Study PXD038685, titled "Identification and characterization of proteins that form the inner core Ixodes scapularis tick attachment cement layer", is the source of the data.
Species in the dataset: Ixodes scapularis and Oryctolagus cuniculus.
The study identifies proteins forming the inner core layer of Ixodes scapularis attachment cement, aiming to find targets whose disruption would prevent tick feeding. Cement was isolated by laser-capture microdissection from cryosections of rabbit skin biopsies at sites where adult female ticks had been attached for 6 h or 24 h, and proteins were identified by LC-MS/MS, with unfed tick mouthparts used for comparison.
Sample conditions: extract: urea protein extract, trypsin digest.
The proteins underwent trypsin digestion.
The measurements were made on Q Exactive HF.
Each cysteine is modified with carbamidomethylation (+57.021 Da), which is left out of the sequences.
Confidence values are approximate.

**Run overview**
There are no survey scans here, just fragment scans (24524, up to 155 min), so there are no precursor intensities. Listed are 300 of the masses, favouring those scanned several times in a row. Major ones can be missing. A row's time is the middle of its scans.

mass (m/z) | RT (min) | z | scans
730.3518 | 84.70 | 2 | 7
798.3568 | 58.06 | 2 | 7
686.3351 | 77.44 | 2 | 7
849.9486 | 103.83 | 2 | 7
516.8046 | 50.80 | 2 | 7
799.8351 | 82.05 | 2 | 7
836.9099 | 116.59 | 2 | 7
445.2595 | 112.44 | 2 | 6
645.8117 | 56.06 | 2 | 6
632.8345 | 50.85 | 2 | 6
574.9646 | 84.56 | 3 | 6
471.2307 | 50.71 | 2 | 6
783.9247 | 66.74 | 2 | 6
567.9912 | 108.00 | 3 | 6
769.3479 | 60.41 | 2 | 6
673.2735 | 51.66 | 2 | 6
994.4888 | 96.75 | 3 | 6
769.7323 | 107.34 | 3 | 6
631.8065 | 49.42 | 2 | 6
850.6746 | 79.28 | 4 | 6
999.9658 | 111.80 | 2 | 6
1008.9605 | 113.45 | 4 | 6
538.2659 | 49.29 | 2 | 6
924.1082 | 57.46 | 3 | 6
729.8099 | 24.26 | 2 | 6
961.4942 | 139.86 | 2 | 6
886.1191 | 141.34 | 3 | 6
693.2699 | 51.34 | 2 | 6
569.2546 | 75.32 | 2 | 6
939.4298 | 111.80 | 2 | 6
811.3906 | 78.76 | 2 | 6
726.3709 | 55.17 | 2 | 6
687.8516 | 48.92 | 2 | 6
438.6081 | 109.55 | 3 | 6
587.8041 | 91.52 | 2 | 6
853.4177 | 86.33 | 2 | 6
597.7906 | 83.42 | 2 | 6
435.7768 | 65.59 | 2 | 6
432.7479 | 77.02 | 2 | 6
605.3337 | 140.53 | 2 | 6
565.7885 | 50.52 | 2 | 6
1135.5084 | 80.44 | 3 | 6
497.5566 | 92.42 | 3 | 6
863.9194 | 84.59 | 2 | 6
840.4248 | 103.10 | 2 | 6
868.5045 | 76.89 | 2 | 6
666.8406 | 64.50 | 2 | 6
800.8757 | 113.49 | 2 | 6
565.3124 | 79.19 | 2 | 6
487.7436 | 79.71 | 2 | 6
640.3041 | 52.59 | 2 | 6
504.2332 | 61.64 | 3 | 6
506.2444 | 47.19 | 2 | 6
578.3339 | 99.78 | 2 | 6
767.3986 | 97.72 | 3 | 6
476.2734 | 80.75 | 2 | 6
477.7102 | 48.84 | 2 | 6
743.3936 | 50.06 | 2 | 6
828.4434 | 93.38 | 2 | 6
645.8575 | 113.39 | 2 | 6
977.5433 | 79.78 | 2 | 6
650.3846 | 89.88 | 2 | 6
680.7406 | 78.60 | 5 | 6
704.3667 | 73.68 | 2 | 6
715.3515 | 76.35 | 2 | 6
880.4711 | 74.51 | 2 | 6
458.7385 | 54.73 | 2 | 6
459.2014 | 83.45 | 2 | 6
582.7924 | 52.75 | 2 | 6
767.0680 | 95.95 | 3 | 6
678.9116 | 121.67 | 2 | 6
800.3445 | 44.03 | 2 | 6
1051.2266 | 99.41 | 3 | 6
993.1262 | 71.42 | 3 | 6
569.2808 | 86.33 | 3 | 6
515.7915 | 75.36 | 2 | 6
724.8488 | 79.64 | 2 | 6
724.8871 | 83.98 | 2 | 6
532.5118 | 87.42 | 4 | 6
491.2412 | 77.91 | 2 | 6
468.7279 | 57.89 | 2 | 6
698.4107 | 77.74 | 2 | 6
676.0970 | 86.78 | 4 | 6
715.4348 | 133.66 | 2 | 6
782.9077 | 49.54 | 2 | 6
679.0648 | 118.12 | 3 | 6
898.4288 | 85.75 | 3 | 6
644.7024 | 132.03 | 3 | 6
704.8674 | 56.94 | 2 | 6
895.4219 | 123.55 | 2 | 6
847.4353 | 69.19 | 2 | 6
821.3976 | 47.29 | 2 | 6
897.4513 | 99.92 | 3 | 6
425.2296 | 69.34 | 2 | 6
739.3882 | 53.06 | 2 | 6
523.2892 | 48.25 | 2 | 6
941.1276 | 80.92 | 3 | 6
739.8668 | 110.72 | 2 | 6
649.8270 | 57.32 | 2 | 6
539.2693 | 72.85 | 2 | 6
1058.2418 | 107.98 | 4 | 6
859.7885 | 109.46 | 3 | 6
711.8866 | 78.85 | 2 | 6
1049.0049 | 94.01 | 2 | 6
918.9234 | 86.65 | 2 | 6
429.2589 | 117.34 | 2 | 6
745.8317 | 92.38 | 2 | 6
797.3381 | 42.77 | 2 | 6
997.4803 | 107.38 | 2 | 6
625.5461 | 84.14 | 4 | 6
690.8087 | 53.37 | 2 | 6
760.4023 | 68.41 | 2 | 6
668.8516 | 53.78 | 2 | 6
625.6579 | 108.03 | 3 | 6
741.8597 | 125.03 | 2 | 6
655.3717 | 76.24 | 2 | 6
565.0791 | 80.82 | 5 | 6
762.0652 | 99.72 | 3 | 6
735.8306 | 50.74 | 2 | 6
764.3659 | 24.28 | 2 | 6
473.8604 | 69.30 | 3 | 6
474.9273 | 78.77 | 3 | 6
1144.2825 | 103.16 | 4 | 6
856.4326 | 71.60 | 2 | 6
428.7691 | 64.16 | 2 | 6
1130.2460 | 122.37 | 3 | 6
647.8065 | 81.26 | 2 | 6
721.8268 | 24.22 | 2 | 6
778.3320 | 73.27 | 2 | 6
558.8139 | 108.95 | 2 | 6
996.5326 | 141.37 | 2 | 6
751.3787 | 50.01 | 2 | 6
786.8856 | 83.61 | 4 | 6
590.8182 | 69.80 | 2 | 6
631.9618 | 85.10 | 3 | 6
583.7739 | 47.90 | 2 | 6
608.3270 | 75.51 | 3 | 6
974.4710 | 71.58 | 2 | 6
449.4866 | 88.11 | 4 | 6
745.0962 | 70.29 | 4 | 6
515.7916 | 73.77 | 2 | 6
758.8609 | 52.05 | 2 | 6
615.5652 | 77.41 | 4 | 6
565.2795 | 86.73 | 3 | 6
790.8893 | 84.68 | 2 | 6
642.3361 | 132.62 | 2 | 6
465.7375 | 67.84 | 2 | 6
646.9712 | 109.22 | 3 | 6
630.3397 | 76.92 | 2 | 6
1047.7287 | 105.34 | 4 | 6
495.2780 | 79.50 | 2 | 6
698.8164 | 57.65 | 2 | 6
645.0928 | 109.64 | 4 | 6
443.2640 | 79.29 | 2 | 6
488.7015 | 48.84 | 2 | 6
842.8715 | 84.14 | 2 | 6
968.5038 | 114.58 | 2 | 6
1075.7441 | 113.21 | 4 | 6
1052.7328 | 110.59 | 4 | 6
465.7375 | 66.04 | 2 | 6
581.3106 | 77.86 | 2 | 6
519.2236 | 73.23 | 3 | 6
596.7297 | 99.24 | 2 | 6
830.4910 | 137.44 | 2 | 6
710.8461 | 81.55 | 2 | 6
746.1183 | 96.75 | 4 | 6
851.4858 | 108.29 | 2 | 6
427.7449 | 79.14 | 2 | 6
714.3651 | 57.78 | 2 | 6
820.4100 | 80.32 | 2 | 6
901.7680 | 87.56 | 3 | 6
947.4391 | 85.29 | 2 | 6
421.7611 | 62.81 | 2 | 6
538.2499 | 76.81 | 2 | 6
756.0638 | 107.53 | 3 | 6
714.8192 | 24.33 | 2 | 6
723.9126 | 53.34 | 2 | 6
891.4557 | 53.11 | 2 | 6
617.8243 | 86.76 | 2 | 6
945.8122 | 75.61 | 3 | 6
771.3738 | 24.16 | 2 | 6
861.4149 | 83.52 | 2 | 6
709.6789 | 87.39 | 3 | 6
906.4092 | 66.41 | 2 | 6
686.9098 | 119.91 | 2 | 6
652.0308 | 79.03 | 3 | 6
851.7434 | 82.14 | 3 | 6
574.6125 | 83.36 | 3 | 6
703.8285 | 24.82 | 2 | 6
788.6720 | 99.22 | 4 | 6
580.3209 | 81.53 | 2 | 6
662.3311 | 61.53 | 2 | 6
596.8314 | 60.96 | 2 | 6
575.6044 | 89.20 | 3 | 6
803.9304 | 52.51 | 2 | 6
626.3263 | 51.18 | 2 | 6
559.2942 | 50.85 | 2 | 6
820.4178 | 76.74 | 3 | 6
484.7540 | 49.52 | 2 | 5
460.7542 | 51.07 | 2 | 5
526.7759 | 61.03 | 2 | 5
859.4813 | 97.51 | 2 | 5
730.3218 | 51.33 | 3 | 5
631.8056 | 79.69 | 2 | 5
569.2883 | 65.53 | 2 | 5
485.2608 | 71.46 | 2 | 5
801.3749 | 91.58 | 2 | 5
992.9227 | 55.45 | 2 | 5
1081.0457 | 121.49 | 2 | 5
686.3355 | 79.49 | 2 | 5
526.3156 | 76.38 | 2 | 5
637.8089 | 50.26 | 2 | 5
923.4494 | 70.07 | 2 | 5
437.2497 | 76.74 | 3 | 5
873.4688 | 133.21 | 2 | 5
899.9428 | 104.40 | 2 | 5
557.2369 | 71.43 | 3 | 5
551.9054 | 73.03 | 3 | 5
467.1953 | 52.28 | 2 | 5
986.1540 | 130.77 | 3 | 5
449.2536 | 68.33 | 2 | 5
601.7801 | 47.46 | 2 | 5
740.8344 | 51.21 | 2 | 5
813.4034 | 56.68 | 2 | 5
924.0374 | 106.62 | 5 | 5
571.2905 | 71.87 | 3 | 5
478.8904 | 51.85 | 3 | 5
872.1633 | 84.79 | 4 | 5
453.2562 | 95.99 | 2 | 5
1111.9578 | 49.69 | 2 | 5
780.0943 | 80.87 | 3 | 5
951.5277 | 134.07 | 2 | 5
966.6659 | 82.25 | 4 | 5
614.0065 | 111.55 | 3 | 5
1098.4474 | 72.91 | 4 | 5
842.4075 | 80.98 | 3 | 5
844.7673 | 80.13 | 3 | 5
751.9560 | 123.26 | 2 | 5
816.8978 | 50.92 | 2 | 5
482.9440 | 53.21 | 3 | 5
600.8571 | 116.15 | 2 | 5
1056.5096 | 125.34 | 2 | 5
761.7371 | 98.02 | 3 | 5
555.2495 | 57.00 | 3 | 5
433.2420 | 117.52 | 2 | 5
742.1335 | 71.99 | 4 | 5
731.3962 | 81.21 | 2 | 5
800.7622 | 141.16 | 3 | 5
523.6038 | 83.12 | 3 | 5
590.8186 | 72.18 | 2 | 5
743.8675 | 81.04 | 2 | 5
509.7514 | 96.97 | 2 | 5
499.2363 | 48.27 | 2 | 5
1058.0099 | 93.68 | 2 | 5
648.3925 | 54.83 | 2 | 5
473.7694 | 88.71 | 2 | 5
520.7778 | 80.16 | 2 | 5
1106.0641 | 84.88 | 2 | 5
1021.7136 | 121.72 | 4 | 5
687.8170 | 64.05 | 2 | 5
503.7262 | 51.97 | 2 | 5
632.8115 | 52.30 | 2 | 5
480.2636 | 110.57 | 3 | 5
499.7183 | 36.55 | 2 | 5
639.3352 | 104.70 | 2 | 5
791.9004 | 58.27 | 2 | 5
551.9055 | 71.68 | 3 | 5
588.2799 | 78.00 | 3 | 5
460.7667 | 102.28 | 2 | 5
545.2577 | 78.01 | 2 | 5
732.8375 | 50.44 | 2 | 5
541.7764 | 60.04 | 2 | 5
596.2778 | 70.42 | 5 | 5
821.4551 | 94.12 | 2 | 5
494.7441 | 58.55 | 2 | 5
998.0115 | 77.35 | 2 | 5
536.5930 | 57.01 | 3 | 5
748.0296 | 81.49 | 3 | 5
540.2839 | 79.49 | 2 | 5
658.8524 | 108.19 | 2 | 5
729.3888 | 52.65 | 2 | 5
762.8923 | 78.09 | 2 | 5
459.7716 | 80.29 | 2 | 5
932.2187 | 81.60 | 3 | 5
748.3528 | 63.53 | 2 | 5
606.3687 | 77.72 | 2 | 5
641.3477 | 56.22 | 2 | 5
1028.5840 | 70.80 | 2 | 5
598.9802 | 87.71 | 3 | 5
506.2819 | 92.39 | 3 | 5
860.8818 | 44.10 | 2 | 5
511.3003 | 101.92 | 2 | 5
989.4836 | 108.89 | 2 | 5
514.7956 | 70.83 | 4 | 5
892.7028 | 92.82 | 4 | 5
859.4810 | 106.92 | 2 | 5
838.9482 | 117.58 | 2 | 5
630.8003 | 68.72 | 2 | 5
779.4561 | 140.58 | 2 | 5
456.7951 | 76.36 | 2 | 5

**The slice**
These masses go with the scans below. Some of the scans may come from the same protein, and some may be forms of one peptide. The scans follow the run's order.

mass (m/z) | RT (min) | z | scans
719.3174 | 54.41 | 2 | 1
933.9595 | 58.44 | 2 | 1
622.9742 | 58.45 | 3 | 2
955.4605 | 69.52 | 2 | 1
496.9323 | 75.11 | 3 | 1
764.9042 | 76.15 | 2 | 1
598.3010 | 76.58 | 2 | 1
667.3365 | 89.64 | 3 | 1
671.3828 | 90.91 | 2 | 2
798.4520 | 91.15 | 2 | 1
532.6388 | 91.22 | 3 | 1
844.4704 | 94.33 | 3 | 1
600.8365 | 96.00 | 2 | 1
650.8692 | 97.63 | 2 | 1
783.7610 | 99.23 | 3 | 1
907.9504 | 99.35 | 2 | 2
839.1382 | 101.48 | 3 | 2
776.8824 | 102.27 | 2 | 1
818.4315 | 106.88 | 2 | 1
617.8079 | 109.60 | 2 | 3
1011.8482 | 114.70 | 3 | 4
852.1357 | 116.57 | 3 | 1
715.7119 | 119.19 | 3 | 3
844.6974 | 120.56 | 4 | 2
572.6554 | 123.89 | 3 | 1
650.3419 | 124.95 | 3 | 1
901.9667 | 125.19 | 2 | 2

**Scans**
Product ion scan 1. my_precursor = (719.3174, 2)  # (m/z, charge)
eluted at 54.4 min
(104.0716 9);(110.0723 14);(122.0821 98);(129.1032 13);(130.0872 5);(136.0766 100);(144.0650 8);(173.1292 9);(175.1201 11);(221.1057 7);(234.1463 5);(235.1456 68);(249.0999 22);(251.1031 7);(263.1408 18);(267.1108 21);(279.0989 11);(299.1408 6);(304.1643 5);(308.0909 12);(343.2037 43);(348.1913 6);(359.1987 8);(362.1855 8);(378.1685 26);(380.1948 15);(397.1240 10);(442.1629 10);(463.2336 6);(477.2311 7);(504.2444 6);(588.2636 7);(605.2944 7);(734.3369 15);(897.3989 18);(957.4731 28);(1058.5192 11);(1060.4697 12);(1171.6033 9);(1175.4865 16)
Potential peptides:
* VYDYYEQENSK, probability 99%
Explained peaks: 234.1463 -> y2, 348.1913 -> y3, 477.2311 -> y4, 605.2944 -> y5, 734.3369 -> y6, 897.3989 -> y7, 1060.4697 -> y8, 1175.4865 -> y9, 263.1408 -> b2, 378.1685 -> b3, 129.1032 -> y1-H2O, 130.0872 -> y1-NH3, 588.2636 -> y5-NH3, 235.1456 -> a2, 251.1031 -> internal-YD-CO, 279.0989 -> internal-YD, 442.1629 -> internal-YDY, 136.0766 -> immonium Y
Looks chimeric with: EHLTPQIDAEER (2+), giving 175.1201 -> y1, 267.1108 -> b2, 304.1643 -> y2, 380.1948 -> b3, 504.2444 -> y4, 957.4731 -> y8, 1058.5192 -> y9, 1171.6033 -> y10

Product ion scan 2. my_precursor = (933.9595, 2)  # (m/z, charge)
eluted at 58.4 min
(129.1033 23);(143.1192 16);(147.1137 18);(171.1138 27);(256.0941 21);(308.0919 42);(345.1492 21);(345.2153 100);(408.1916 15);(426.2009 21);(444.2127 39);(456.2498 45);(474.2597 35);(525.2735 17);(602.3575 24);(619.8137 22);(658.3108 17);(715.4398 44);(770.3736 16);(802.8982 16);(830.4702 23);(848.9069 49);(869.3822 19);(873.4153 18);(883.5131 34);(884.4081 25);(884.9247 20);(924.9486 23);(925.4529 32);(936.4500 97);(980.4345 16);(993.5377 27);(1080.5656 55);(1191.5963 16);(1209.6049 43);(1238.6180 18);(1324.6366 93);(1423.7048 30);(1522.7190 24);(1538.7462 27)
Potential peptides:
* VAGTDVDESYDLKEPTK, probability 99%
Explained peaks: 147.1137 -> y1, 345.2153 -> y3, 474.2597 -> y4, 602.3575 -> y5, 715.4398 -> y6, 830.4702 -> y7, 993.5377 -> y8, 1080.5656 -> y9, 1209.6049 -> y10, 1324.6366 -> y11, 1423.7048 -> y12, 1538.7462 -> y13, 848.9069 -> y15++, 171.1138 -> b2, 444.2127 -> b5, 658.3108 -> b7, 1522.7190 -> b14, 129.1033 -> y1-H2O, 456.2498 -> y4-H2O, 1191.5963 -> y10-H2O, 426.2009 -> b5-H2O, 525.2735 -> b6-H2O, 143.1192 -> a2, 924.9486 -> precursor-H2O++, 925.4529 -> precursor-NH3++

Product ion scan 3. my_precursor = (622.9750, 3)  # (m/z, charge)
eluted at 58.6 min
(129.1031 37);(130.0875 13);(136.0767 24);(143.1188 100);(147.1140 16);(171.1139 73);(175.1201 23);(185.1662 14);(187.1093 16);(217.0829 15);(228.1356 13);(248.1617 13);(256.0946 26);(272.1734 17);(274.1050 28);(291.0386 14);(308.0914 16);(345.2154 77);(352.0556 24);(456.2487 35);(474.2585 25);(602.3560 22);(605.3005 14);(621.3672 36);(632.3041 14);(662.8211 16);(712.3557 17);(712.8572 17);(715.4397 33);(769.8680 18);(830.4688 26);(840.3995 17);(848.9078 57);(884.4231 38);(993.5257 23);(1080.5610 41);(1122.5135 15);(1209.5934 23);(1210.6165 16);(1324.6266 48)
Same neutral mass as scan 2, at another charge and at about the same time. Recurring here: that scan's y5, y6, y7, y8, y9, y10, y11 and y15++.
Potential peptides:
* VAGTDVDESYDLKEPTK, probability 99%
Explained peaks: 147.1140 -> y1, 248.1617 -> y2, 345.2154 -> y3, 474.2585 -> y4, 602.3560 -> y5, 715.4397 -> y6, 830.4688 -> y7, 993.5257 -> y8, 1080.5610 -> y9, 1209.5934 -> y10, 605.3005 -> y10++, 1324.6266 -> y11, 662.8211 -> y11++, 712.3557 -> y12++, 769.8680 -> y13++, 848.9078 -> y15++, 884.4231 -> y16++, 171.1139 -> b2, 228.1356 -> b3, 129.1031 -> y1-H2O, 130.0875 -> y1-NH3, 456.2487 -> y4-H2O, 840.3995 -> y15-NH3++, 143.1188 -> a2, 217.0829 -> internal-TD, 256.0946 -> internal-GTD-H2O, 274.1050 -> internal-GTD, 136.0767 -> immonium Y, 712.8572 -> y12++ iso1

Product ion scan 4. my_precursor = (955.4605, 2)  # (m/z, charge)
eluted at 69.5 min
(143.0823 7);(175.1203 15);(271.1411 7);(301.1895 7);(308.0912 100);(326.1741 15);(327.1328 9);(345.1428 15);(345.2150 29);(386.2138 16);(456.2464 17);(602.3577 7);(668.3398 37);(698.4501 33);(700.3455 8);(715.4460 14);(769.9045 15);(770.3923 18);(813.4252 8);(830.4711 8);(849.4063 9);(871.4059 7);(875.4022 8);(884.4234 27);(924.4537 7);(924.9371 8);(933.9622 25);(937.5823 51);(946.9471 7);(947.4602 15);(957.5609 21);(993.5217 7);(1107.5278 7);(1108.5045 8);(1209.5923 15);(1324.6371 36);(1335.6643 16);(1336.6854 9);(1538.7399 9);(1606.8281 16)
Compared with scan 2, the neutral mass is about 43.00 Da heavier. The peaks in common include scan 2's y3, y5, y6, y7, y8, y10, y11 and y13.
Potential peptides:
* [Carbamyl]-VAGTDVDESYDLKEPTK, probability 85%
Explained peaks: 345.2150 -> y3, 602.3577 -> y5, 715.4460 -> y6, 830.4711 -> y7, 993.5217 -> y8, 1209.5923 -> y10, 1324.6371 -> y11, 1538.7399 -> y13, 884.4234 -> y16++, 143.0823 -> b1, 271.1411 -> b3, 456.2464 -> y4-H2O, 813.4252 -> y7-NH3, 875.4022 -> y16-H2O++, 946.9471 -> precursor-NH3++, 345.1428 -> internal-AGTD

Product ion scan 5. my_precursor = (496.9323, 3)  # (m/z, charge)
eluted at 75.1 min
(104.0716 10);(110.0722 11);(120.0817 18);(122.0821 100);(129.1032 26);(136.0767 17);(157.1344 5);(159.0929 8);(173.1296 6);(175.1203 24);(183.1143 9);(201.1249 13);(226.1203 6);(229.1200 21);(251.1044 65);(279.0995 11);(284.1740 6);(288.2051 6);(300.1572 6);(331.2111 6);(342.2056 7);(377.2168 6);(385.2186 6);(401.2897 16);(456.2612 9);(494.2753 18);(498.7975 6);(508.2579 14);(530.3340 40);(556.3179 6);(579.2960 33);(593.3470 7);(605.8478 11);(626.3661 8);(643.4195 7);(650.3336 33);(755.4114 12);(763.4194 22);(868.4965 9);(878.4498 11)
Potential peptides:
* DYVDKLEAVATHK, probability 99%
Explained peaks: 284.1740 -> y2, 385.2186 -> y3, 456.2612 -> y4, 626.3661 -> y6, 755.4114 -> y7, 868.4965 -> y8, 498.7975 -> y9++, 556.3179 -> y10++, 605.8478 -> y11++, 279.0995 -> b2, 129.1032 -> y1-H2O, 508.2579 -> b9-H2O++, 251.1044 -> a2, 300.1572 -> internal-EAV, 110.0722 -> immonium H, 136.0767 -> immonium Y
Looks chimeric with: IDLAAMTTR (2+), giving 175.1203 -> y1, 229.1200 -> b2, 342.2056 -> b3, 377.2168 -> y3, 579.2960 -> y5, 650.3336 -> y6, 763.4194 -> y7, 878.4498 -> y8

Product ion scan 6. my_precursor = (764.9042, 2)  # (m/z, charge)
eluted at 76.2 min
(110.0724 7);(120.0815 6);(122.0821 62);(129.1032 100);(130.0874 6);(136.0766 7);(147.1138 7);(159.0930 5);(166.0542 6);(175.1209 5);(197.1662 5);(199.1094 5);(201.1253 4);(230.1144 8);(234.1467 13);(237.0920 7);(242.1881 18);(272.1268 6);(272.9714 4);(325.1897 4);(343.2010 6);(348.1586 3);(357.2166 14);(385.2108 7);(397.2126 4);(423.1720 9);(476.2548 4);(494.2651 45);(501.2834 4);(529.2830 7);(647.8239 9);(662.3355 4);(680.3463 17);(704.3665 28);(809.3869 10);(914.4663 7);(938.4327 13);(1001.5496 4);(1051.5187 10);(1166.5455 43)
Potential peptides: unidentified

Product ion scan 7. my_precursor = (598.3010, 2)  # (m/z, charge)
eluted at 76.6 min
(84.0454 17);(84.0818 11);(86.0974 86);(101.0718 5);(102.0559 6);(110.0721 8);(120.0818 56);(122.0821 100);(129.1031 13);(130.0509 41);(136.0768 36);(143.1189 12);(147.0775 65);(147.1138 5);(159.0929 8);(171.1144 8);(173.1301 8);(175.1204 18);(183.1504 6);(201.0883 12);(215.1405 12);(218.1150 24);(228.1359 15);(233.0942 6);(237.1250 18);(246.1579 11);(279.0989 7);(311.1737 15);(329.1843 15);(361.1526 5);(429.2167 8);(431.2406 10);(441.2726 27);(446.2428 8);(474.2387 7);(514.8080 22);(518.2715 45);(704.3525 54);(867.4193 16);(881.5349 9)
Potential peptides:
* GGLTYWSNAAR, probability 99%
Explained peaks: 175.1204 -> y1, 246.1579 -> y2, 431.2406 -> y4, 518.2715 -> y5, 704.3525 -> y6, 867.4193 -> y7, 228.1359 -> b3, 329.1843 -> b4, 311.1737 -> b4-H2O, 474.2387 -> b5-H2O, 86.0974 -> immonium L/I, 136.0768 -> immonium Y, 159.0929 -> immonium W

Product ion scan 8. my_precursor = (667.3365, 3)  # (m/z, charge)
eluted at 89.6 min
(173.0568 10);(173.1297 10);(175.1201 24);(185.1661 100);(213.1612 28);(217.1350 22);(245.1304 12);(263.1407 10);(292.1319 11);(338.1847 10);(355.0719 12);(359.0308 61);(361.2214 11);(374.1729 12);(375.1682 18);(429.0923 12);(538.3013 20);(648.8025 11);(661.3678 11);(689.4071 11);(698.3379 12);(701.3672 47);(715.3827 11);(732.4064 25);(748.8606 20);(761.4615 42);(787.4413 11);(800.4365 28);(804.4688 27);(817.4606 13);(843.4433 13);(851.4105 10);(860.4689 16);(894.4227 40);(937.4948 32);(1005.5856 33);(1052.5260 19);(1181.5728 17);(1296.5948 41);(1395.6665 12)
Potential peptides:
* LVSGFTVDEDHVYSLYR, probability 99%
Explained peaks: 175.1201 -> y1, 338.1847 -> y2, 538.3013 -> y4, 701.3672 -> y5, 800.4365 -> y6, 937.4948 -> y7, 1052.5260 -> y8, 1181.5728 -> y9, 1296.5948 -> y10, 648.8025 -> y10++, 1395.6665 -> y11, 698.3379 -> y11++, 748.8606 -> y12++, 894.4227 -> y15++, 213.1612 -> b2, 185.1661 -> a2, 263.1407 -> internal-VY, 292.1319 -> internal-SGF

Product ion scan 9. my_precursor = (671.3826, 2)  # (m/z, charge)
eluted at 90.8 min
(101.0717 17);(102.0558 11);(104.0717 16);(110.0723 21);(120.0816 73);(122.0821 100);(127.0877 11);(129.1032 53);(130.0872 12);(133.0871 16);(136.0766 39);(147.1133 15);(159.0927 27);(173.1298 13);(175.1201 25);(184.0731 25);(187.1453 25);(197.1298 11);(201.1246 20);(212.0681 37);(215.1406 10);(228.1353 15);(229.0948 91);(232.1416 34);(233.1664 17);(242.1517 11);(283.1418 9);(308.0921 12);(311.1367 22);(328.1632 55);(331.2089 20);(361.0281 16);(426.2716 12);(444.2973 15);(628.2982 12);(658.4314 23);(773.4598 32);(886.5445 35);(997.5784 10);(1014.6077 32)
Potential peptides:
* NNVQLDTLLVGR, probability 99%
Explained peaks: 175.1201 -> y1, 232.1416 -> y2, 331.2089 -> y3, 444.2973 -> y4, 658.4314 -> y6, 773.4598 -> y7, 886.5445 -> y8, 1014.6077 -> y9, 229.0948 -> b2, 328.1632 -> b3, 997.5784 -> y9-NH3, 212.0681 -> b2-NH3, 311.1367 -> b3-NH3, 187.1453 -> internal-TL-CO, 197.1298 -> internal-TL-H2O, 215.1406 -> internal-TL, 228.1353 -> internal-VQ, 242.1517 -> internal-QL, 101.0717 -> immonium Q

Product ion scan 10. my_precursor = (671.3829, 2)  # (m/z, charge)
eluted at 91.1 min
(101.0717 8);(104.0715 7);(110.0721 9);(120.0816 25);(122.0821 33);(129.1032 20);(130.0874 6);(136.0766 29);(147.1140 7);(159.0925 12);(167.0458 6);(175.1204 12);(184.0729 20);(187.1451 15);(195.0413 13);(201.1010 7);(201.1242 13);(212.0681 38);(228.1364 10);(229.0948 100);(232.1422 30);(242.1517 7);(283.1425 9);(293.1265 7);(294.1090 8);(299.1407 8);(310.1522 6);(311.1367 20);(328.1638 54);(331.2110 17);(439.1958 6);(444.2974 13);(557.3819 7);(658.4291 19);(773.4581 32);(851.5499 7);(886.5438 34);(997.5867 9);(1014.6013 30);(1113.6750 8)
The same precursor as scan 9 and at about the same time. Shared peaks include scan 9's y1, y2, y3, y4, y6, y7, y8 and y9.
Potential peptides:
* NNVQLDTLLVGR, probability 99%
Explained peaks: 175.1204 -> y1, 232.1422 -> y2, 331.2110 -> y3, 444.2974 -> y4, 557.3819 -> y5, 658.4291 -> y6, 773.4581 -> y7, 886.5438 -> y8, 1014.6013 -> y9, 1113.6750 -> y10, 229.0948 -> b2, 328.1638 -> b3, 212.0681 -> b2-NH3, 310.1522 -> b3-H2O, 311.1367 -> b3-NH3, 439.1958 -> b4-NH3, 201.1010 -> a2, 228.1364 -> internal-VQ, 242.1517 -> internal-QL, 101.0717 -> immonium Q

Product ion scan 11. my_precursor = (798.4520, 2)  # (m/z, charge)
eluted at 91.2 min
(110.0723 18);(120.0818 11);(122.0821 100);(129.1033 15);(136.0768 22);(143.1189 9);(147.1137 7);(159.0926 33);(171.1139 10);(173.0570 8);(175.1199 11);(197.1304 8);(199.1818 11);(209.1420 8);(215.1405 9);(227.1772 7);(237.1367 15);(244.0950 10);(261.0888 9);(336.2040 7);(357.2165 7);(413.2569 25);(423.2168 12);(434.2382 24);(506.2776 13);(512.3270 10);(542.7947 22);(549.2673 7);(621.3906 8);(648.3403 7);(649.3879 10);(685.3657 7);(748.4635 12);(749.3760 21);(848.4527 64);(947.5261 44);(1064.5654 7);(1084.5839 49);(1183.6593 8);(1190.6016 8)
Potential peptides:
* LIWVHVVTVDSTAR, probability 99%
Explained peaks: 175.1199 -> y1, 434.2382 -> y4, 549.2673 -> y5, 648.3403 -> y6, 749.3760 -> y7, 848.4527 -> y8, 947.5261 -> y9, 1084.5839 -> y10, 542.7947 -> y10++, 1183.6593 -> y11, 685.3657 -> y12++, 227.1772 -> b2, 413.2569 -> b3, 512.3270 -> b4, 649.3879 -> b5, 748.4635 -> b6, 199.1818 -> a2, 621.3906 -> a5, 209.1420 -> internal-VH-CO, 237.1367 -> internal-VH, 336.2040 -> internal-VHV, 423.2168 -> internal-WVH, 110.0723 -> immonium H, 159.0926 -> immonium W

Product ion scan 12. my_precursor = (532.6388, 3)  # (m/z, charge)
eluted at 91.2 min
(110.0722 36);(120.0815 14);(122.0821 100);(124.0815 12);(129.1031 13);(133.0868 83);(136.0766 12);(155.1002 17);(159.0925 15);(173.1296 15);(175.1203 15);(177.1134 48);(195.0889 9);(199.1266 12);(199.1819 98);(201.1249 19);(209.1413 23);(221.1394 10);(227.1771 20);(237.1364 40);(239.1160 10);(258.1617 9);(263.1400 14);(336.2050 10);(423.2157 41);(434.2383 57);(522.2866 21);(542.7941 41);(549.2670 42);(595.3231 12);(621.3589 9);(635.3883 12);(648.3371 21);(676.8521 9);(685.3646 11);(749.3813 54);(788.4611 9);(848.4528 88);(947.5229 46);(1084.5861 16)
The same neutral mass as scan 11, in a different charge state and at about the same time. The peaks in common include that scan's y5, y6, y7, y8, y9, y10, y10++ and y12++.
Potential peptides:
* LIWVHVVTVDSTAR, probability 99%
Explained peaks: 175.1203 -> y1, 434.2383 -> y4, 549.2670 -> y5, 648.3371 -> y6, 749.3813 -> y7, 848.4528 -> y8, 947.5229 -> y9, 1084.5861 -> y10, 542.7941 -> y10++, 685.3646 -> y12++, 227.1771 -> b2, 676.8521 -> y12-NH3++, 199.1819 -> a2, 173.1296 -> internal-VT-CO, 201.1249 -> internal-VT, 209.1413 -> internal-VH-CO, 237.1364 -> internal-VH, 336.2050 -> internal-VHV, 423.2157 -> internal-WVH, 522.2866 -> internal-WVHV, 110.0722 -> immonium H, 159.0925 -> immonium W

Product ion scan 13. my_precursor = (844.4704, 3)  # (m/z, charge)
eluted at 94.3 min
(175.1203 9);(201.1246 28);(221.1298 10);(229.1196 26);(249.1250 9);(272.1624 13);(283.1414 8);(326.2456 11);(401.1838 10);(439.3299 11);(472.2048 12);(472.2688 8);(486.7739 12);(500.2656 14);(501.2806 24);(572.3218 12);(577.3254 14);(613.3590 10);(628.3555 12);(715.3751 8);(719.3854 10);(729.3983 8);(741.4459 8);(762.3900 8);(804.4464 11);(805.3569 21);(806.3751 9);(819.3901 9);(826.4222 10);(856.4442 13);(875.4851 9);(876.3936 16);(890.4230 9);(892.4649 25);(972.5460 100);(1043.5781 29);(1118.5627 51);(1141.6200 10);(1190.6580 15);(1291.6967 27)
Potential peptides:
* VETGLLKPGM[Oxidation]VVTFAPANITTEVK, probability 95%
Explained peaks: 577.3254 -> y5, 804.4464 -> y7, 875.4851 -> y8, 972.5460 -> y9, 486.7739 -> y9++, 1043.5781 -> y10, 1190.6580 -> y11, 1291.6967 -> y12, 229.1196 -> b2, 500.2656 -> b5, 613.3590 -> b6, 741.4459 -> b7, 1141.6200 -> b11, 201.1246 -> a2, 221.1298 -> internal-TF-CO, 249.1250 -> internal-TF, 272.1624 -> internal-TGL, 283.1414 -> internal-PAN

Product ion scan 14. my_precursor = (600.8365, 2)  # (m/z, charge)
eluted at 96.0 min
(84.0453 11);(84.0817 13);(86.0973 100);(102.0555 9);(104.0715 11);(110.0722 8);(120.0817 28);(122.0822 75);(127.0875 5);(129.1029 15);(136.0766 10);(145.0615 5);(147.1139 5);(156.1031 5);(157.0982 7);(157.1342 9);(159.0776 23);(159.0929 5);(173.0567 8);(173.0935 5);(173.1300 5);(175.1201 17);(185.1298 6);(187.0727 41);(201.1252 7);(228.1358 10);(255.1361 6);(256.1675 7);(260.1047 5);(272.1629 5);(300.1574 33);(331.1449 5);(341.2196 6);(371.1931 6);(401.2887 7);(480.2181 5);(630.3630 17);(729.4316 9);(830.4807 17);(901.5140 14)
Potential peptides:
* DALATVNDILR, probability 99%
Explained peaks: 175.1201 -> y1, 401.2887 -> y3, 630.3630 -> y5, 729.4316 -> y6, 830.4807 -> y7, 901.5140 -> y8, 187.0727 -> b2, 300.1574 -> b3, 371.1931 -> b4, 159.0776 -> a2, 272.1629 -> a3, 157.1342 -> internal-AL-CO, 173.0935 -> internal-AT, 173.1300 -> internal-TV-CO, 185.1298 -> internal-AL, 201.1252 -> internal-TV, 256.1675 -> internal-ALA, 86.0973 -> immonium L/I

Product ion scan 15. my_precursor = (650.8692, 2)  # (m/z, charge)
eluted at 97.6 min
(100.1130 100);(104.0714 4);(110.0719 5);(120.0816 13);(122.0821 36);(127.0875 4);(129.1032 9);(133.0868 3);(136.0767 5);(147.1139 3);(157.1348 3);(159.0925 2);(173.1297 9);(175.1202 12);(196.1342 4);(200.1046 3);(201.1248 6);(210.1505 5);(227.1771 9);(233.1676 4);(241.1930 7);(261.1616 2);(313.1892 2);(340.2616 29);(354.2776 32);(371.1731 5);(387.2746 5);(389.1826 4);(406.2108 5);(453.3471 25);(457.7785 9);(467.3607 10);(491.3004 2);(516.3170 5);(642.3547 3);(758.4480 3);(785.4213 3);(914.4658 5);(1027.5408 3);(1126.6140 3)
Potential peptides:
* SLADRLEELVR, probability 99%
Explained peaks: 175.1202 -> y1, 387.2746 -> y3, 516.3170 -> y4, 758.4480 -> y6, 457.7785 -> y7++, 201.1248 -> b2, 785.4213 -> b7, 914.4658 -> b8, 1027.5408 -> b9, 1126.6140 -> b10, 173.1297 -> a2, 642.3547 -> precursor-NH3++

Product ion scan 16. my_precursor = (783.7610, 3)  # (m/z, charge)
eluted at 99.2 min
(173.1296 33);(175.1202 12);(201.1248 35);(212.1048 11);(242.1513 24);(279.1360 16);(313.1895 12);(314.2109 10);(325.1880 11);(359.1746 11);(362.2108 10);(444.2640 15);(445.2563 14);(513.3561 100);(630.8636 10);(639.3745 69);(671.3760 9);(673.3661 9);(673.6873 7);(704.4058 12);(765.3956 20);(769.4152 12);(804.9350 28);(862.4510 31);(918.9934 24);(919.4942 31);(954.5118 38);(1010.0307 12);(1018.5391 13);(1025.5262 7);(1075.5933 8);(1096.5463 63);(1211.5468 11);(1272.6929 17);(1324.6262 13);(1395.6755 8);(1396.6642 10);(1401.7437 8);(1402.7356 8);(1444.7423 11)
Potential peptides:
* SLLQALDAMEPPTRPTDKPLR, probability 99%
Explained peaks: 175.1202 -> y1, 513.3561 -> y4, 639.3745 -> y11++, 769.4152 -> y13++, 804.9350 -> y14++, 862.4510 -> y15++, 918.9934 -> y16++, 954.5118 -> y17++, 1018.5391 -> y18++, 201.1248 -> b2, 314.2109 -> b3, 630.8636 -> y11-NH3++, 1010.0307 -> y18-NH3++, 173.1296 -> a2, 242.1513 -> internal-LQ, 313.1895 -> internal-LQA, 919.4942 -> y16++ iso1

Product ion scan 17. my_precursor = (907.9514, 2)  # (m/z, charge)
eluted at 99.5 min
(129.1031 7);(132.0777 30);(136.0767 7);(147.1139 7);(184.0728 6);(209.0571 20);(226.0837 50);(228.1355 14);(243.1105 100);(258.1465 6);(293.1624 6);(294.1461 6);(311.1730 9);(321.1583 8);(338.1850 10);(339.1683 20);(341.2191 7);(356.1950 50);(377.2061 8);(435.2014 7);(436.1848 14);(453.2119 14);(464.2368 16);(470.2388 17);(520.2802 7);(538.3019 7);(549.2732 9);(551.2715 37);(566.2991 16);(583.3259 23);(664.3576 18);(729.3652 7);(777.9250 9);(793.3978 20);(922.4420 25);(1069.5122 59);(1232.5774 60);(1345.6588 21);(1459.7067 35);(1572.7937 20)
Potential peptides:
* NQLNLYFEEISSTEK, probability 99%
Explained peaks: 147.1139 -> y1, 377.2061 -> y3, 464.2368 -> y4, 551.2715 -> y5, 664.3576 -> y6, 793.3978 -> y7, 922.4420 -> y8, 1069.5122 -> y9, 1232.5774 -> y10, 1345.6588 -> y11, 1459.7067 -> y12, 1572.7937 -> y13, 243.1105 -> b2, 356.1950 -> b3, 470.2388 -> b4, 583.3259 -> b5, 129.1031 -> y1-H2O, 258.1465 -> y2-H2O, 226.0837 -> b2-NH3, 338.1850 -> b3-H2O, 339.1683 -> b3-NH3, 453.2119 -> b4-NH3, 566.2991 -> b5-NH3, 729.3652 -> b6-NH3, 228.1355 -> internal-LN, 341.2191 -> internal-LNL, 136.0767 -> immonium Y

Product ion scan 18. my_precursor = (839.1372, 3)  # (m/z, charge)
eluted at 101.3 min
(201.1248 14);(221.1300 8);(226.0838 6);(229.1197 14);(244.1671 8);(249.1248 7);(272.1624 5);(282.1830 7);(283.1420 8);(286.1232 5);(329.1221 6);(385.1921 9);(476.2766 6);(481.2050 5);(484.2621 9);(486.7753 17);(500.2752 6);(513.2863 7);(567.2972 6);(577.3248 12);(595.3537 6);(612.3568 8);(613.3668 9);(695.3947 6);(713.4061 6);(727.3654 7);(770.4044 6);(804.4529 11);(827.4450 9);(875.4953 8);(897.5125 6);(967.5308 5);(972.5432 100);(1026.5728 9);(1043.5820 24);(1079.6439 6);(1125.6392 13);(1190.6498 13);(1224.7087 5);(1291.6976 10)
Compared with scan 13, this peptide measures about 16.00 Da lighter. Recurring here: that scan's y5, y7, y8, y9, y9++, y10, y11 and y12. Shifted by that mass: scan 13's b11 to 1125.6392.
Potential peptides:
* VETGLLKPGMVVTFAPANITTEVK, probability 99%
Explained peaks: 476.2766 -> y4, 577.3248 -> y5, 804.4529 -> y7, 875.4953 -> y8, 972.5432 -> y9, 486.7753 -> y9++, 1043.5820 -> y10, 1190.6498 -> y11, 1291.6976 -> y12, 229.1197 -> b2, 500.2752 -> b5, 1026.5728 -> b10, 1125.6392 -> b11, 1224.7087 -> b12, 513.2863 -> y10-H2O++, 595.3537 -> b6-H2O, 201.1248 -> a2, 221.1300 -> internal-TF-CO, 249.1248 -> internal-TF, 272.1624 -> internal-TGL, 283.1420 -> internal-PAN, 286.1232 -> internal-PGM, 385.1921 -> internal-PGMV, 484.2621 -> internal-PGMVV

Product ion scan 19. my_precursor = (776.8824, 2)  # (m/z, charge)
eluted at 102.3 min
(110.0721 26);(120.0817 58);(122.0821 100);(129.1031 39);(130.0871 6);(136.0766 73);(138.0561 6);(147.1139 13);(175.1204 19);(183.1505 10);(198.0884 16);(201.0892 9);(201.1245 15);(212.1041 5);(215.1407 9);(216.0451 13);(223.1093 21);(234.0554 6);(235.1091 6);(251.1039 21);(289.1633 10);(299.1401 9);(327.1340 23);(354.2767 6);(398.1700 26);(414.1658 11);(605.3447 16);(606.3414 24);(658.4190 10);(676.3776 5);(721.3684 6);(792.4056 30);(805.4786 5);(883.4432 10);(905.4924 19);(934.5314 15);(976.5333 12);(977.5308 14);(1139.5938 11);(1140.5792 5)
Potential peptides:
* SYYYAIADFAVGGR, probability 99%
Explained peaks: 175.1204 -> y1, 289.1633 -> y3, 606.3414 -> y6, 721.3684 -> y7, 792.4056 -> y8, 905.4924 -> y9, 976.5333 -> y10, 1139.5938 -> y11, 251.1039 -> b2, 414.1658 -> b3, 223.1093 -> a2, 235.1091 -> internal-YA, 299.1401 -> internal-YY-CO, 327.1340 -> internal-YY, 120.0817 -> immonium F, 136.0766 -> immonium Y, 977.5308 -> y10 iso1

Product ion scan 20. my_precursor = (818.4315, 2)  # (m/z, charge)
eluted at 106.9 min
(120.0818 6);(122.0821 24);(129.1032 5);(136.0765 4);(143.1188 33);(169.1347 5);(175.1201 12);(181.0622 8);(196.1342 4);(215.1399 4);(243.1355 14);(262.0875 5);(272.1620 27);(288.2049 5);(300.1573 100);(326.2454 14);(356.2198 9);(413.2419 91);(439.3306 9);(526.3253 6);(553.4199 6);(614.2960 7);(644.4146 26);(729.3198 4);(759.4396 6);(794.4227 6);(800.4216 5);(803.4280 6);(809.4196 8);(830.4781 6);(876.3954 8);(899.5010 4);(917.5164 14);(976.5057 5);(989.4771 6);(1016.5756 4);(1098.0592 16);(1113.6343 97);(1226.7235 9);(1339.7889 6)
Potential peptides: none found

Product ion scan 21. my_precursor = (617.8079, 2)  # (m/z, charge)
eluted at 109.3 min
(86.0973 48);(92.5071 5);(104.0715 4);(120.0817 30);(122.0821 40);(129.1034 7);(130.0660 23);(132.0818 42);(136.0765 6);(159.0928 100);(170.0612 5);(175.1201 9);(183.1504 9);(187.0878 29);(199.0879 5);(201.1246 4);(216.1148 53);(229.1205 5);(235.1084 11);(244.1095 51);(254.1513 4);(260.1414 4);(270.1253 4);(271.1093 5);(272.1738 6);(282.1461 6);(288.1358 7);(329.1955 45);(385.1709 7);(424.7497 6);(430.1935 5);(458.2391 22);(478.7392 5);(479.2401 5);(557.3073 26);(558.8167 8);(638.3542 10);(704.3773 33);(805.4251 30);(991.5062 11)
Potential peptides:
* GWWTFVEGPR, probability 99%
Explained peaks: 175.1201 -> y1, 272.1738 -> y2, 329.1955 -> y3, 458.2391 -> y4, 557.3073 -> y5, 704.3773 -> y6, 805.4251 -> y7, 991.5062 -> y8, 244.1095 -> b2, 430.1935 -> b3, 216.1148 -> a2, 201.1246 -> internal-VE-CO, 229.1205 -> internal-VE, 260.1414 -> internal-WT-CO, 270.1253 -> internal-WT-H2O, 288.1358 -> internal-WT, 120.0817 -> immonium F, 159.0928 -> immonium W

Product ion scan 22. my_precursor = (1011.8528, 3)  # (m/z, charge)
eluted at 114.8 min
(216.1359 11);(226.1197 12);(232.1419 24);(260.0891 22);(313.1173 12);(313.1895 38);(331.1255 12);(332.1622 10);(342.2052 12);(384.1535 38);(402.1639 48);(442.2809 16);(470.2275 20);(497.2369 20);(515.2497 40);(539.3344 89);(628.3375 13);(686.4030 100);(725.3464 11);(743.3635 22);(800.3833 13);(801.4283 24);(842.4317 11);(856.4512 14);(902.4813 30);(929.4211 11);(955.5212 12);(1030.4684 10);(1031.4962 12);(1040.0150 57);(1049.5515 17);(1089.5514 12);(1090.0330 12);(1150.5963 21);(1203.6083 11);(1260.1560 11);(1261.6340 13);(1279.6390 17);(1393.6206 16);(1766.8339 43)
Potential peptides:
* SGDAAIIDLVPSKPMCVETFTDFPPLGR, probability 90%
Explained peaks: 232.1419 -> y2, 442.2809 -> y4, 539.3344 -> y5, 686.4030 -> y6, 801.4283 -> y7, 902.4813 -> y8, 1049.5515 -> y9, 1150.5963 -> y10, 1279.6390 -> y11, 1766.8339 -> y15, 1040.0150 -> y18++, 1089.5514 -> y19++, 1203.6083 -> y21++, 1260.1560 -> y22++, 260.0891 -> b3, 331.1255 -> b4, 402.1639 -> b5, 515.2497 -> b6, 628.3375 -> b7, 743.3635 -> b8, 856.4512 -> b9, 955.5212 -> b10, 1261.6340 -> y11-H2O, 1031.4962 -> y18-NH3++, 313.1173 -> b4-H2O, 384.1535 -> b5-H2O, 497.2369 -> b6-H2O, 725.3464 -> b8-H2O, 216.1359 -> internal-SK, 313.1895 -> internal-PSK, 342.2052 -> internal-IID

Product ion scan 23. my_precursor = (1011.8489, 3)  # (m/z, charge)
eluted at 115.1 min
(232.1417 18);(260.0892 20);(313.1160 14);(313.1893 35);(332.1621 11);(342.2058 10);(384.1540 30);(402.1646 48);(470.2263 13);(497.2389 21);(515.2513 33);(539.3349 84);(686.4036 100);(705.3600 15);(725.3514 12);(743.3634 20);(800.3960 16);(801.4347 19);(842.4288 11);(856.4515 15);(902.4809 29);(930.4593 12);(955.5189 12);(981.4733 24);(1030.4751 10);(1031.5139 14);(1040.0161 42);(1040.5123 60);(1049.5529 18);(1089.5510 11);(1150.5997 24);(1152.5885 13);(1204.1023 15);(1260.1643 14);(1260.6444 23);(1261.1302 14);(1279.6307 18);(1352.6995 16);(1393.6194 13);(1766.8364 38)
Same precursor as scan 22 and at about the same time. The peaks in common include that scan's y7, y8, y9, y10, y11, y15, y18++ and y19++.
Potential peptides:
* SGDAAIIDLVPSKPMCVETFTDFPPLGR, probability 99%
Explained peaks: 232.1417 -> y2, 539.3349 -> y5, 686.4036 -> y6, 801.4347 -> y7, 902.4809 -> y8, 1049.5529 -> y9, 1150.5997 -> y10, 1279.6307 -> y11, 1766.8364 -> y15, 1040.0161 -> y18++, 1089.5510 -> y19++, 260.0892 -> b3, 402.1646 -> b5, 515.2513 -> b6, 743.3634 -> b8, 856.4515 -> b9, 955.5189 -> b10, 313.1160 -> b4-H2O, 384.1540 -> b5-H2O, 497.2389 -> b6-H2O, 725.3514 -> b8-H2O, 313.1893 -> internal-PSK, 342.2058 -> internal-IID, 1040.5123 -> y18++ iso1

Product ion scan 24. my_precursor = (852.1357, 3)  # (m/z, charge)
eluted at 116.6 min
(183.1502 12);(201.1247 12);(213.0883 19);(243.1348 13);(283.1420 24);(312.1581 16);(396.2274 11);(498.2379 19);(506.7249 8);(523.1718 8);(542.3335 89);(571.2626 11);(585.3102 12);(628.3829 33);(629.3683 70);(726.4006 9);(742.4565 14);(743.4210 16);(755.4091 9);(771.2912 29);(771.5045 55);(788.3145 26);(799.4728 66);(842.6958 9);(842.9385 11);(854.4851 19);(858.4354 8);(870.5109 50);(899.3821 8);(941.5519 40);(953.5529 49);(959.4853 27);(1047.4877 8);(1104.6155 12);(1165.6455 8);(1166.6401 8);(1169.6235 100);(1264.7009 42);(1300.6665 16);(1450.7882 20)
Potential peptides:
* EVLLYHVVPDVWYAAGLSPGQLK, probability 98%
Explained peaks: 542.3335 -> y5, 629.3683 -> y6, 742.4565 -> y7, 799.4728 -> y8, 870.5109 -> y9, 941.5519 -> y10, 1104.6155 -> y11, 755.4091 -> b6, 854.4851 -> b7, 953.5529 -> b8, 1165.6455 -> b10, 1264.7009 -> b11, 1450.7882 -> b12, 842.9385 -> b14++, 201.1247 -> a2, 213.0883 -> internal-PD, 283.1420 -> internal-PGQ, 312.1581 -> internal-VPD, 396.2274 -> internal-PGQL, 498.2379 -> internal-PDVW, 1166.6401 -> b10 iso1

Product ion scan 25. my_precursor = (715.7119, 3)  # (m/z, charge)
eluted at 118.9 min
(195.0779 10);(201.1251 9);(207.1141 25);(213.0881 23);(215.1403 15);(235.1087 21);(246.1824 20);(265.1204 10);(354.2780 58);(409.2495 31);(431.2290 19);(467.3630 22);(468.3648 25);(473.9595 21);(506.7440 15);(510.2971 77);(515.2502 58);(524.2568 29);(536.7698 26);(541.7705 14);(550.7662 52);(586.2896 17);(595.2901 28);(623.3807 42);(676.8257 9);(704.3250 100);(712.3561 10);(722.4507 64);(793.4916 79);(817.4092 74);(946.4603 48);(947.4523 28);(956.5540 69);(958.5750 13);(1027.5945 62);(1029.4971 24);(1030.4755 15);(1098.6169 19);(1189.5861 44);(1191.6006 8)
Potential peptides:
* KGSSASADIETAAYAVLTYVK, probability 99%
Explained peaks: 246.1824 -> y2, 409.2495 -> y3, 510.2971 -> y4, 623.3807 -> y5, 722.4507 -> y6, 793.4916 -> y7, 956.5540 -> y8, 1027.5945 -> y9, 1098.6169 -> y10, 431.2290 -> b5, 704.3250 -> b8, 817.4092 -> b9, 946.4603 -> b10, 524.2568 -> b11++, 1189.5861 -> b13, 595.2901 -> b13++, 676.8257 -> b14++, 712.3561 -> b15++, 207.1141 -> b5-H2O++, 1029.4971 -> b11-H2O, 1030.4755 -> b11-NH3, 515.2502 -> b11-H2O++, 550.7662 -> b12-H2O++, 586.2896 -> b13-H2O++, 215.1403 -> internal-LT, 235.1087 -> internal-AY, 265.1204 -> internal-TY

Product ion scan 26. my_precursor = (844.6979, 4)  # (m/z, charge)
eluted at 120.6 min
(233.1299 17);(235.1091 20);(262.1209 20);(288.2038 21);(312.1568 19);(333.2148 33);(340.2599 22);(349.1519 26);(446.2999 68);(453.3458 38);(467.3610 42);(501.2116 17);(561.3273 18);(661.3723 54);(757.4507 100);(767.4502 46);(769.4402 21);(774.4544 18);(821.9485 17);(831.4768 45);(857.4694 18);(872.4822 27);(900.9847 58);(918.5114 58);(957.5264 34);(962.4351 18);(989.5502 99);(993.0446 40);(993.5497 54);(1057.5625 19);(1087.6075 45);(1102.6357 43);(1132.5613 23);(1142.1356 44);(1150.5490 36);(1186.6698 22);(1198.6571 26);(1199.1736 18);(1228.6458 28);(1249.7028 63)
Potential peptides:
* GGFSSTQDTVLGLQALSAFATHVSKDPVDISVK, probability 99%
Explained peaks: 333.2148 -> y3, 446.2999 -> y4, 561.3273 -> y5, 757.4507 -> y7, 872.4822 -> y8, 1087.6075 -> y10, 1186.6698 -> y11, 821.9485 -> y15++, 857.4694 -> y16++, 900.9847 -> y17++, 957.5264 -> y18++, 993.0446 -> y19++, 1142.1356 -> y22++, 1198.6571 -> y23++, 262.1209 -> b3, 349.1519 -> b4, 1150.5490 -> b12, 962.4351 -> b10-H2O, 235.1091 -> internal-FS, 312.1568 -> internal-DPV, 993.5497 -> y19++ iso1

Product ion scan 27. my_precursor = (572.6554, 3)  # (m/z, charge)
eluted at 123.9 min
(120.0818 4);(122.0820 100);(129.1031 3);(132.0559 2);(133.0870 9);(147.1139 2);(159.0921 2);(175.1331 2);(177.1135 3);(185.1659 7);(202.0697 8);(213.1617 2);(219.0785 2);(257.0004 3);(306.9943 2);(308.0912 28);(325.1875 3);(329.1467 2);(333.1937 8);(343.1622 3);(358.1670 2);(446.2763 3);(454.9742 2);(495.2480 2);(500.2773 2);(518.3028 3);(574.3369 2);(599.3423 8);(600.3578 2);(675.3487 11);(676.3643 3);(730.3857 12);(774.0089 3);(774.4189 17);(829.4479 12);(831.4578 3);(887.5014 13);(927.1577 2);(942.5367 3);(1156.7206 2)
Potential peptides:
* KLEEVMVIVNDLWK, probability 99%
Explained peaks: 147.1139 -> y1, 333.1937 -> y2, 446.2763 -> y3, 675.3487 -> y5, 774.4189 -> y6, 887.5014 -> y7, 500.2773 -> b4, 599.3423 -> b5, 730.3857 -> b6, 829.4479 -> b7, 942.5367 -> b8, 129.1031 -> y1-H2O, 177.1135 -> b3-H2O++, 329.1467 -> internal-VND, 343.1622 -> internal-NDL, 159.0921 -> immonium W

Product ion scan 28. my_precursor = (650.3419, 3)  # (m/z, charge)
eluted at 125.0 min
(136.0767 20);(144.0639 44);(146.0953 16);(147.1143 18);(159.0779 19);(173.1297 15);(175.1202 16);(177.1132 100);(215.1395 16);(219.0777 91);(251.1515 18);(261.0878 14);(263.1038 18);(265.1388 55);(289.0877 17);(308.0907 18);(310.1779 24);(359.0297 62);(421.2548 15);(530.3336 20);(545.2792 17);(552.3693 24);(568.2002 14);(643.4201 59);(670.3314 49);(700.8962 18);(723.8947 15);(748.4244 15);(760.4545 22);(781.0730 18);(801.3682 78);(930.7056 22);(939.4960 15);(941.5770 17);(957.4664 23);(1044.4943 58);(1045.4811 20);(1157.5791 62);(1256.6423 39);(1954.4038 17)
Potential peptides:
* ASNGILHVLSGVMCSLYK, probability 99%
Explained peaks: 147.1143 -> y1, 310.1779 -> y2, 670.3314 -> y5, 801.3682 -> y6, 957.4664 -> y8, 1044.4943 -> y9, 1157.5791 -> y10, 1256.6423 -> y11, 939.4960 -> y17++, 159.0779 -> b2, 136.0767 -> immonium Y

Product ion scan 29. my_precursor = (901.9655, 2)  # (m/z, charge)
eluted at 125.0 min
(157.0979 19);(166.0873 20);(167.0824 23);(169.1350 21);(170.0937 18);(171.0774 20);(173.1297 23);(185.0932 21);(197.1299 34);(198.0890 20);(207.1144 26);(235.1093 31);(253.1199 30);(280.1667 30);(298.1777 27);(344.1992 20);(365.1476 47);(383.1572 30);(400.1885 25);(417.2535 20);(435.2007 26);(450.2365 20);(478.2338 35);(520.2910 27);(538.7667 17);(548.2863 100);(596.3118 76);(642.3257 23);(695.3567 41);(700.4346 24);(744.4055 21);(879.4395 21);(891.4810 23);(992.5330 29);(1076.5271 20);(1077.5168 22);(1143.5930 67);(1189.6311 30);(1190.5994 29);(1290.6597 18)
Potential peptides:
* QSPSLFPEAHIPVFSF, probability 90%
Explained peaks: 166.0873 -> y1, 253.1199 -> y2, 596.3118 -> y5, 1143.5930 -> y10, 1290.6597 -> y11, 400.1885 -> b4, 235.1093 -> y2-H2O, 198.0890 -> b2-H2O, 383.1572 -> b4-NH3, 642.3257 -> b6-H2O, 1076.5271 -> b10-H2O, 1077.5168 -> b10-NH3, 538.7667 -> b10-H2O++, 1190.5994 -> b11-NH3, 280.1667 -> internal-PSL-H2O, 298.1777 -> internal-PSL, 344.1992 -> internal-PVF, 435.2007 -> internal-PEAH, 548.2863 -> internal-PEAHI

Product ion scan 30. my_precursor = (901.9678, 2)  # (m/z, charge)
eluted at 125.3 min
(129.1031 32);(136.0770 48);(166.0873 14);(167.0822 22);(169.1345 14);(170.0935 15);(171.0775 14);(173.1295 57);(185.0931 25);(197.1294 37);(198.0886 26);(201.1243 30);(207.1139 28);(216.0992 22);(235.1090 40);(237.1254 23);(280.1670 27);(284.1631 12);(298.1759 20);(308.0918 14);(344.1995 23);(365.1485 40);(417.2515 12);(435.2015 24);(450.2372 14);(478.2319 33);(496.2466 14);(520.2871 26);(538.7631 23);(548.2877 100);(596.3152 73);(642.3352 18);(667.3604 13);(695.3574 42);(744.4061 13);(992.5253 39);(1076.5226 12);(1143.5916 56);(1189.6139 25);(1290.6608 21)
The same precursor as scan 29 and at about the same time. The peaks in common include that scan's y1, y5, y10 and y11.
Potential peptides:
* QSPSLFPEAHIPVFSF, probability 90%
Explained peaks: 166.0873 -> y1, 596.3152 -> y5, 1143.5916 -> y10, 1290.6608 -> y11, 216.0992 -> b2, 235.1090 -> y2-H2O, 198.0886 -> b2-H2O, 496.2466 -> b5-NH3, 642.3352 -> b6-H2O, 1076.5226 -> b10-H2O, 538.7631 -> b10-H2O++, 1189.6139 -> b11-H2O, 280.1670 -> internal-PSL-H2O, 298.1759 -> internal-PSL, 344.1995 -> internal-PVF, 435.2015 -> internal-PEAH, 548.2877 -> internal-PEAHI

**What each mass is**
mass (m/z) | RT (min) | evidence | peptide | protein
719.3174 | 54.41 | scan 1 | VYDYYEQENSK | TEP1-F (A0A4D5RH81)
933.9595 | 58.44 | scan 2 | VAGTDVDESYDLKEPTK | TEP1-F (A0A4D5RH81)
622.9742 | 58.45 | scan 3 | VAGTDVDESYDLKEPTK | TEP1-F (A0A4D5RH81)
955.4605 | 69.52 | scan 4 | [Carbamyl]-VAGTDVDESYDLKEPTK | TEP1-F (A0A4D5RH81)
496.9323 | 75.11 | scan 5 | DYVDKLEAVATHK | TEP1-F (A0A4D5RH81)
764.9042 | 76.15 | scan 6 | unassigned | -
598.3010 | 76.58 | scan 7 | GGLTYWSNAAR | TEP1-F (A0A4D5RH81)
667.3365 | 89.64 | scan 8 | LVSGFTVDEDHVYSLYR | TEP1-F (A0A4D5RH81)
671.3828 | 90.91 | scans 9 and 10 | NNVQLDTLLVGR | Fasciclin domain-containing protein, putative (B7PKG2)
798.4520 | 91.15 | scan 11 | LIWVHVVTVDSTAR | Secreted salivary gland peptide, putative (B7PN69)
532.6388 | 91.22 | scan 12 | LIWVHVVTVDSTAR | Secreted salivary gland peptide, putative (B7PN69)
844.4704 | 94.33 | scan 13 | VETGLLKPGM[Oxidation]VVTFAPANITTEVK | Elongation factor 1-alpha (B7Q349)
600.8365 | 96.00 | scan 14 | DALATVNDILR | Putative extracellular matrix glycoprotein laminin subunit beta (A0A4D5RHI0)
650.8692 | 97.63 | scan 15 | SLADRLEELVR | Putative extracellular matrix glycoprotein laminin subunit beta (A0A4D5RHI0)
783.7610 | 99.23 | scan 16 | SLLQALDAMEPPTRPTDKPLR | Elongation factor 1-alpha (B7Q349)
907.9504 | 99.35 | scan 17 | NQLNLYFEEISSTEK | TEP1-F (A0A4D5RH81)
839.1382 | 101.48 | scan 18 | VETGLLKPGMVVTFAPANITTEVK | Elongation factor 1-alpha (B7Q349)
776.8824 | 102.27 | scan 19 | SYYYAIADFAVGGR | Putative extracellular matrix glycoprotein laminin subunit beta (A0A4D5RHI0)
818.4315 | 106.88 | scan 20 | unassigned | -
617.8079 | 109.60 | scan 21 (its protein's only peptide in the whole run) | GWWTFVEGPR | Dipeptidyl peptidase 1 (A0A4D5RGH2) (rests on one peptide)
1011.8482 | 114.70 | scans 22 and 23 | SGDAAIIDLVPSKPMCVETFTDFPPLGR | Elongation factor 1-alpha (B7Q349)
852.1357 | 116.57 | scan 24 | EVLLYHVVPDVWYAAGLSPGQLK | Fasciclin domain-containing protein, putative (B7PKG2)
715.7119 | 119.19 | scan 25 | KGSSASADIETAAYAVLTYVK | TEP1-F (A0A4D5RH81)
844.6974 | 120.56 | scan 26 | GGFSSTQDTVLGLQALSAFATHVSKDPVDISVK | TEP1-F (A0A4D5RH81)
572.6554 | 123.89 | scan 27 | KLEEVMVIVNDLWK | Putative extracellular matrix glycoprotein laminin subunit beta (A0A4D5RHI0)
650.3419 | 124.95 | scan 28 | ASNGILHVLSGVMCSLYK | Fasciclin domain-containing protein, putative (B7PKG2)
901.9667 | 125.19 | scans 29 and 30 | QSPSLFPEAHIPVFSF | Secreted salivary gland peptide, putative (B7PN69)

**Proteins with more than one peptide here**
- Scans 1, 2, 3, 4, 5, 7, 8, 17, 25 and 26: 8 peptides of TEP1-F (A0A4D5RH81). These scans cover residues 1198-1242, 1267-1316, 1399-1415, 1429-1443 and 1465-1475 of its 1486 residues.
- Scans 9, 10, 24 and 28: 3 peptides of Fasciclin domain-containing protein, putative (8052939, B7PKG2). These scans cover residues 148-159, 186-203 and 268-290 of its 351 residues.
- Scans 11, 12, 29 and 30: 2 peptides of Secreted salivary gland peptide, putative (IscW_ISCW018438, B7PN69). These scans cover residues 41-56 and 130-143 of its 218 residues.
- Scans 13, 16, 18, 22 and 23: 3 peptides of Elongation factor 1-alpha (8035179, B7Q349). These scans cover residues 227-247, 267-290 and 396-423 of its 462 residues.
- Scans 14, 15, 19 and 27: 4 peptides of Putative extracellular matrix glycoprotein laminin subunit beta (A0A4D5RHI0). These scans cover residues 263-276, 1065-1078, 1089-1099 and 1513-1523 of its 1609 residues.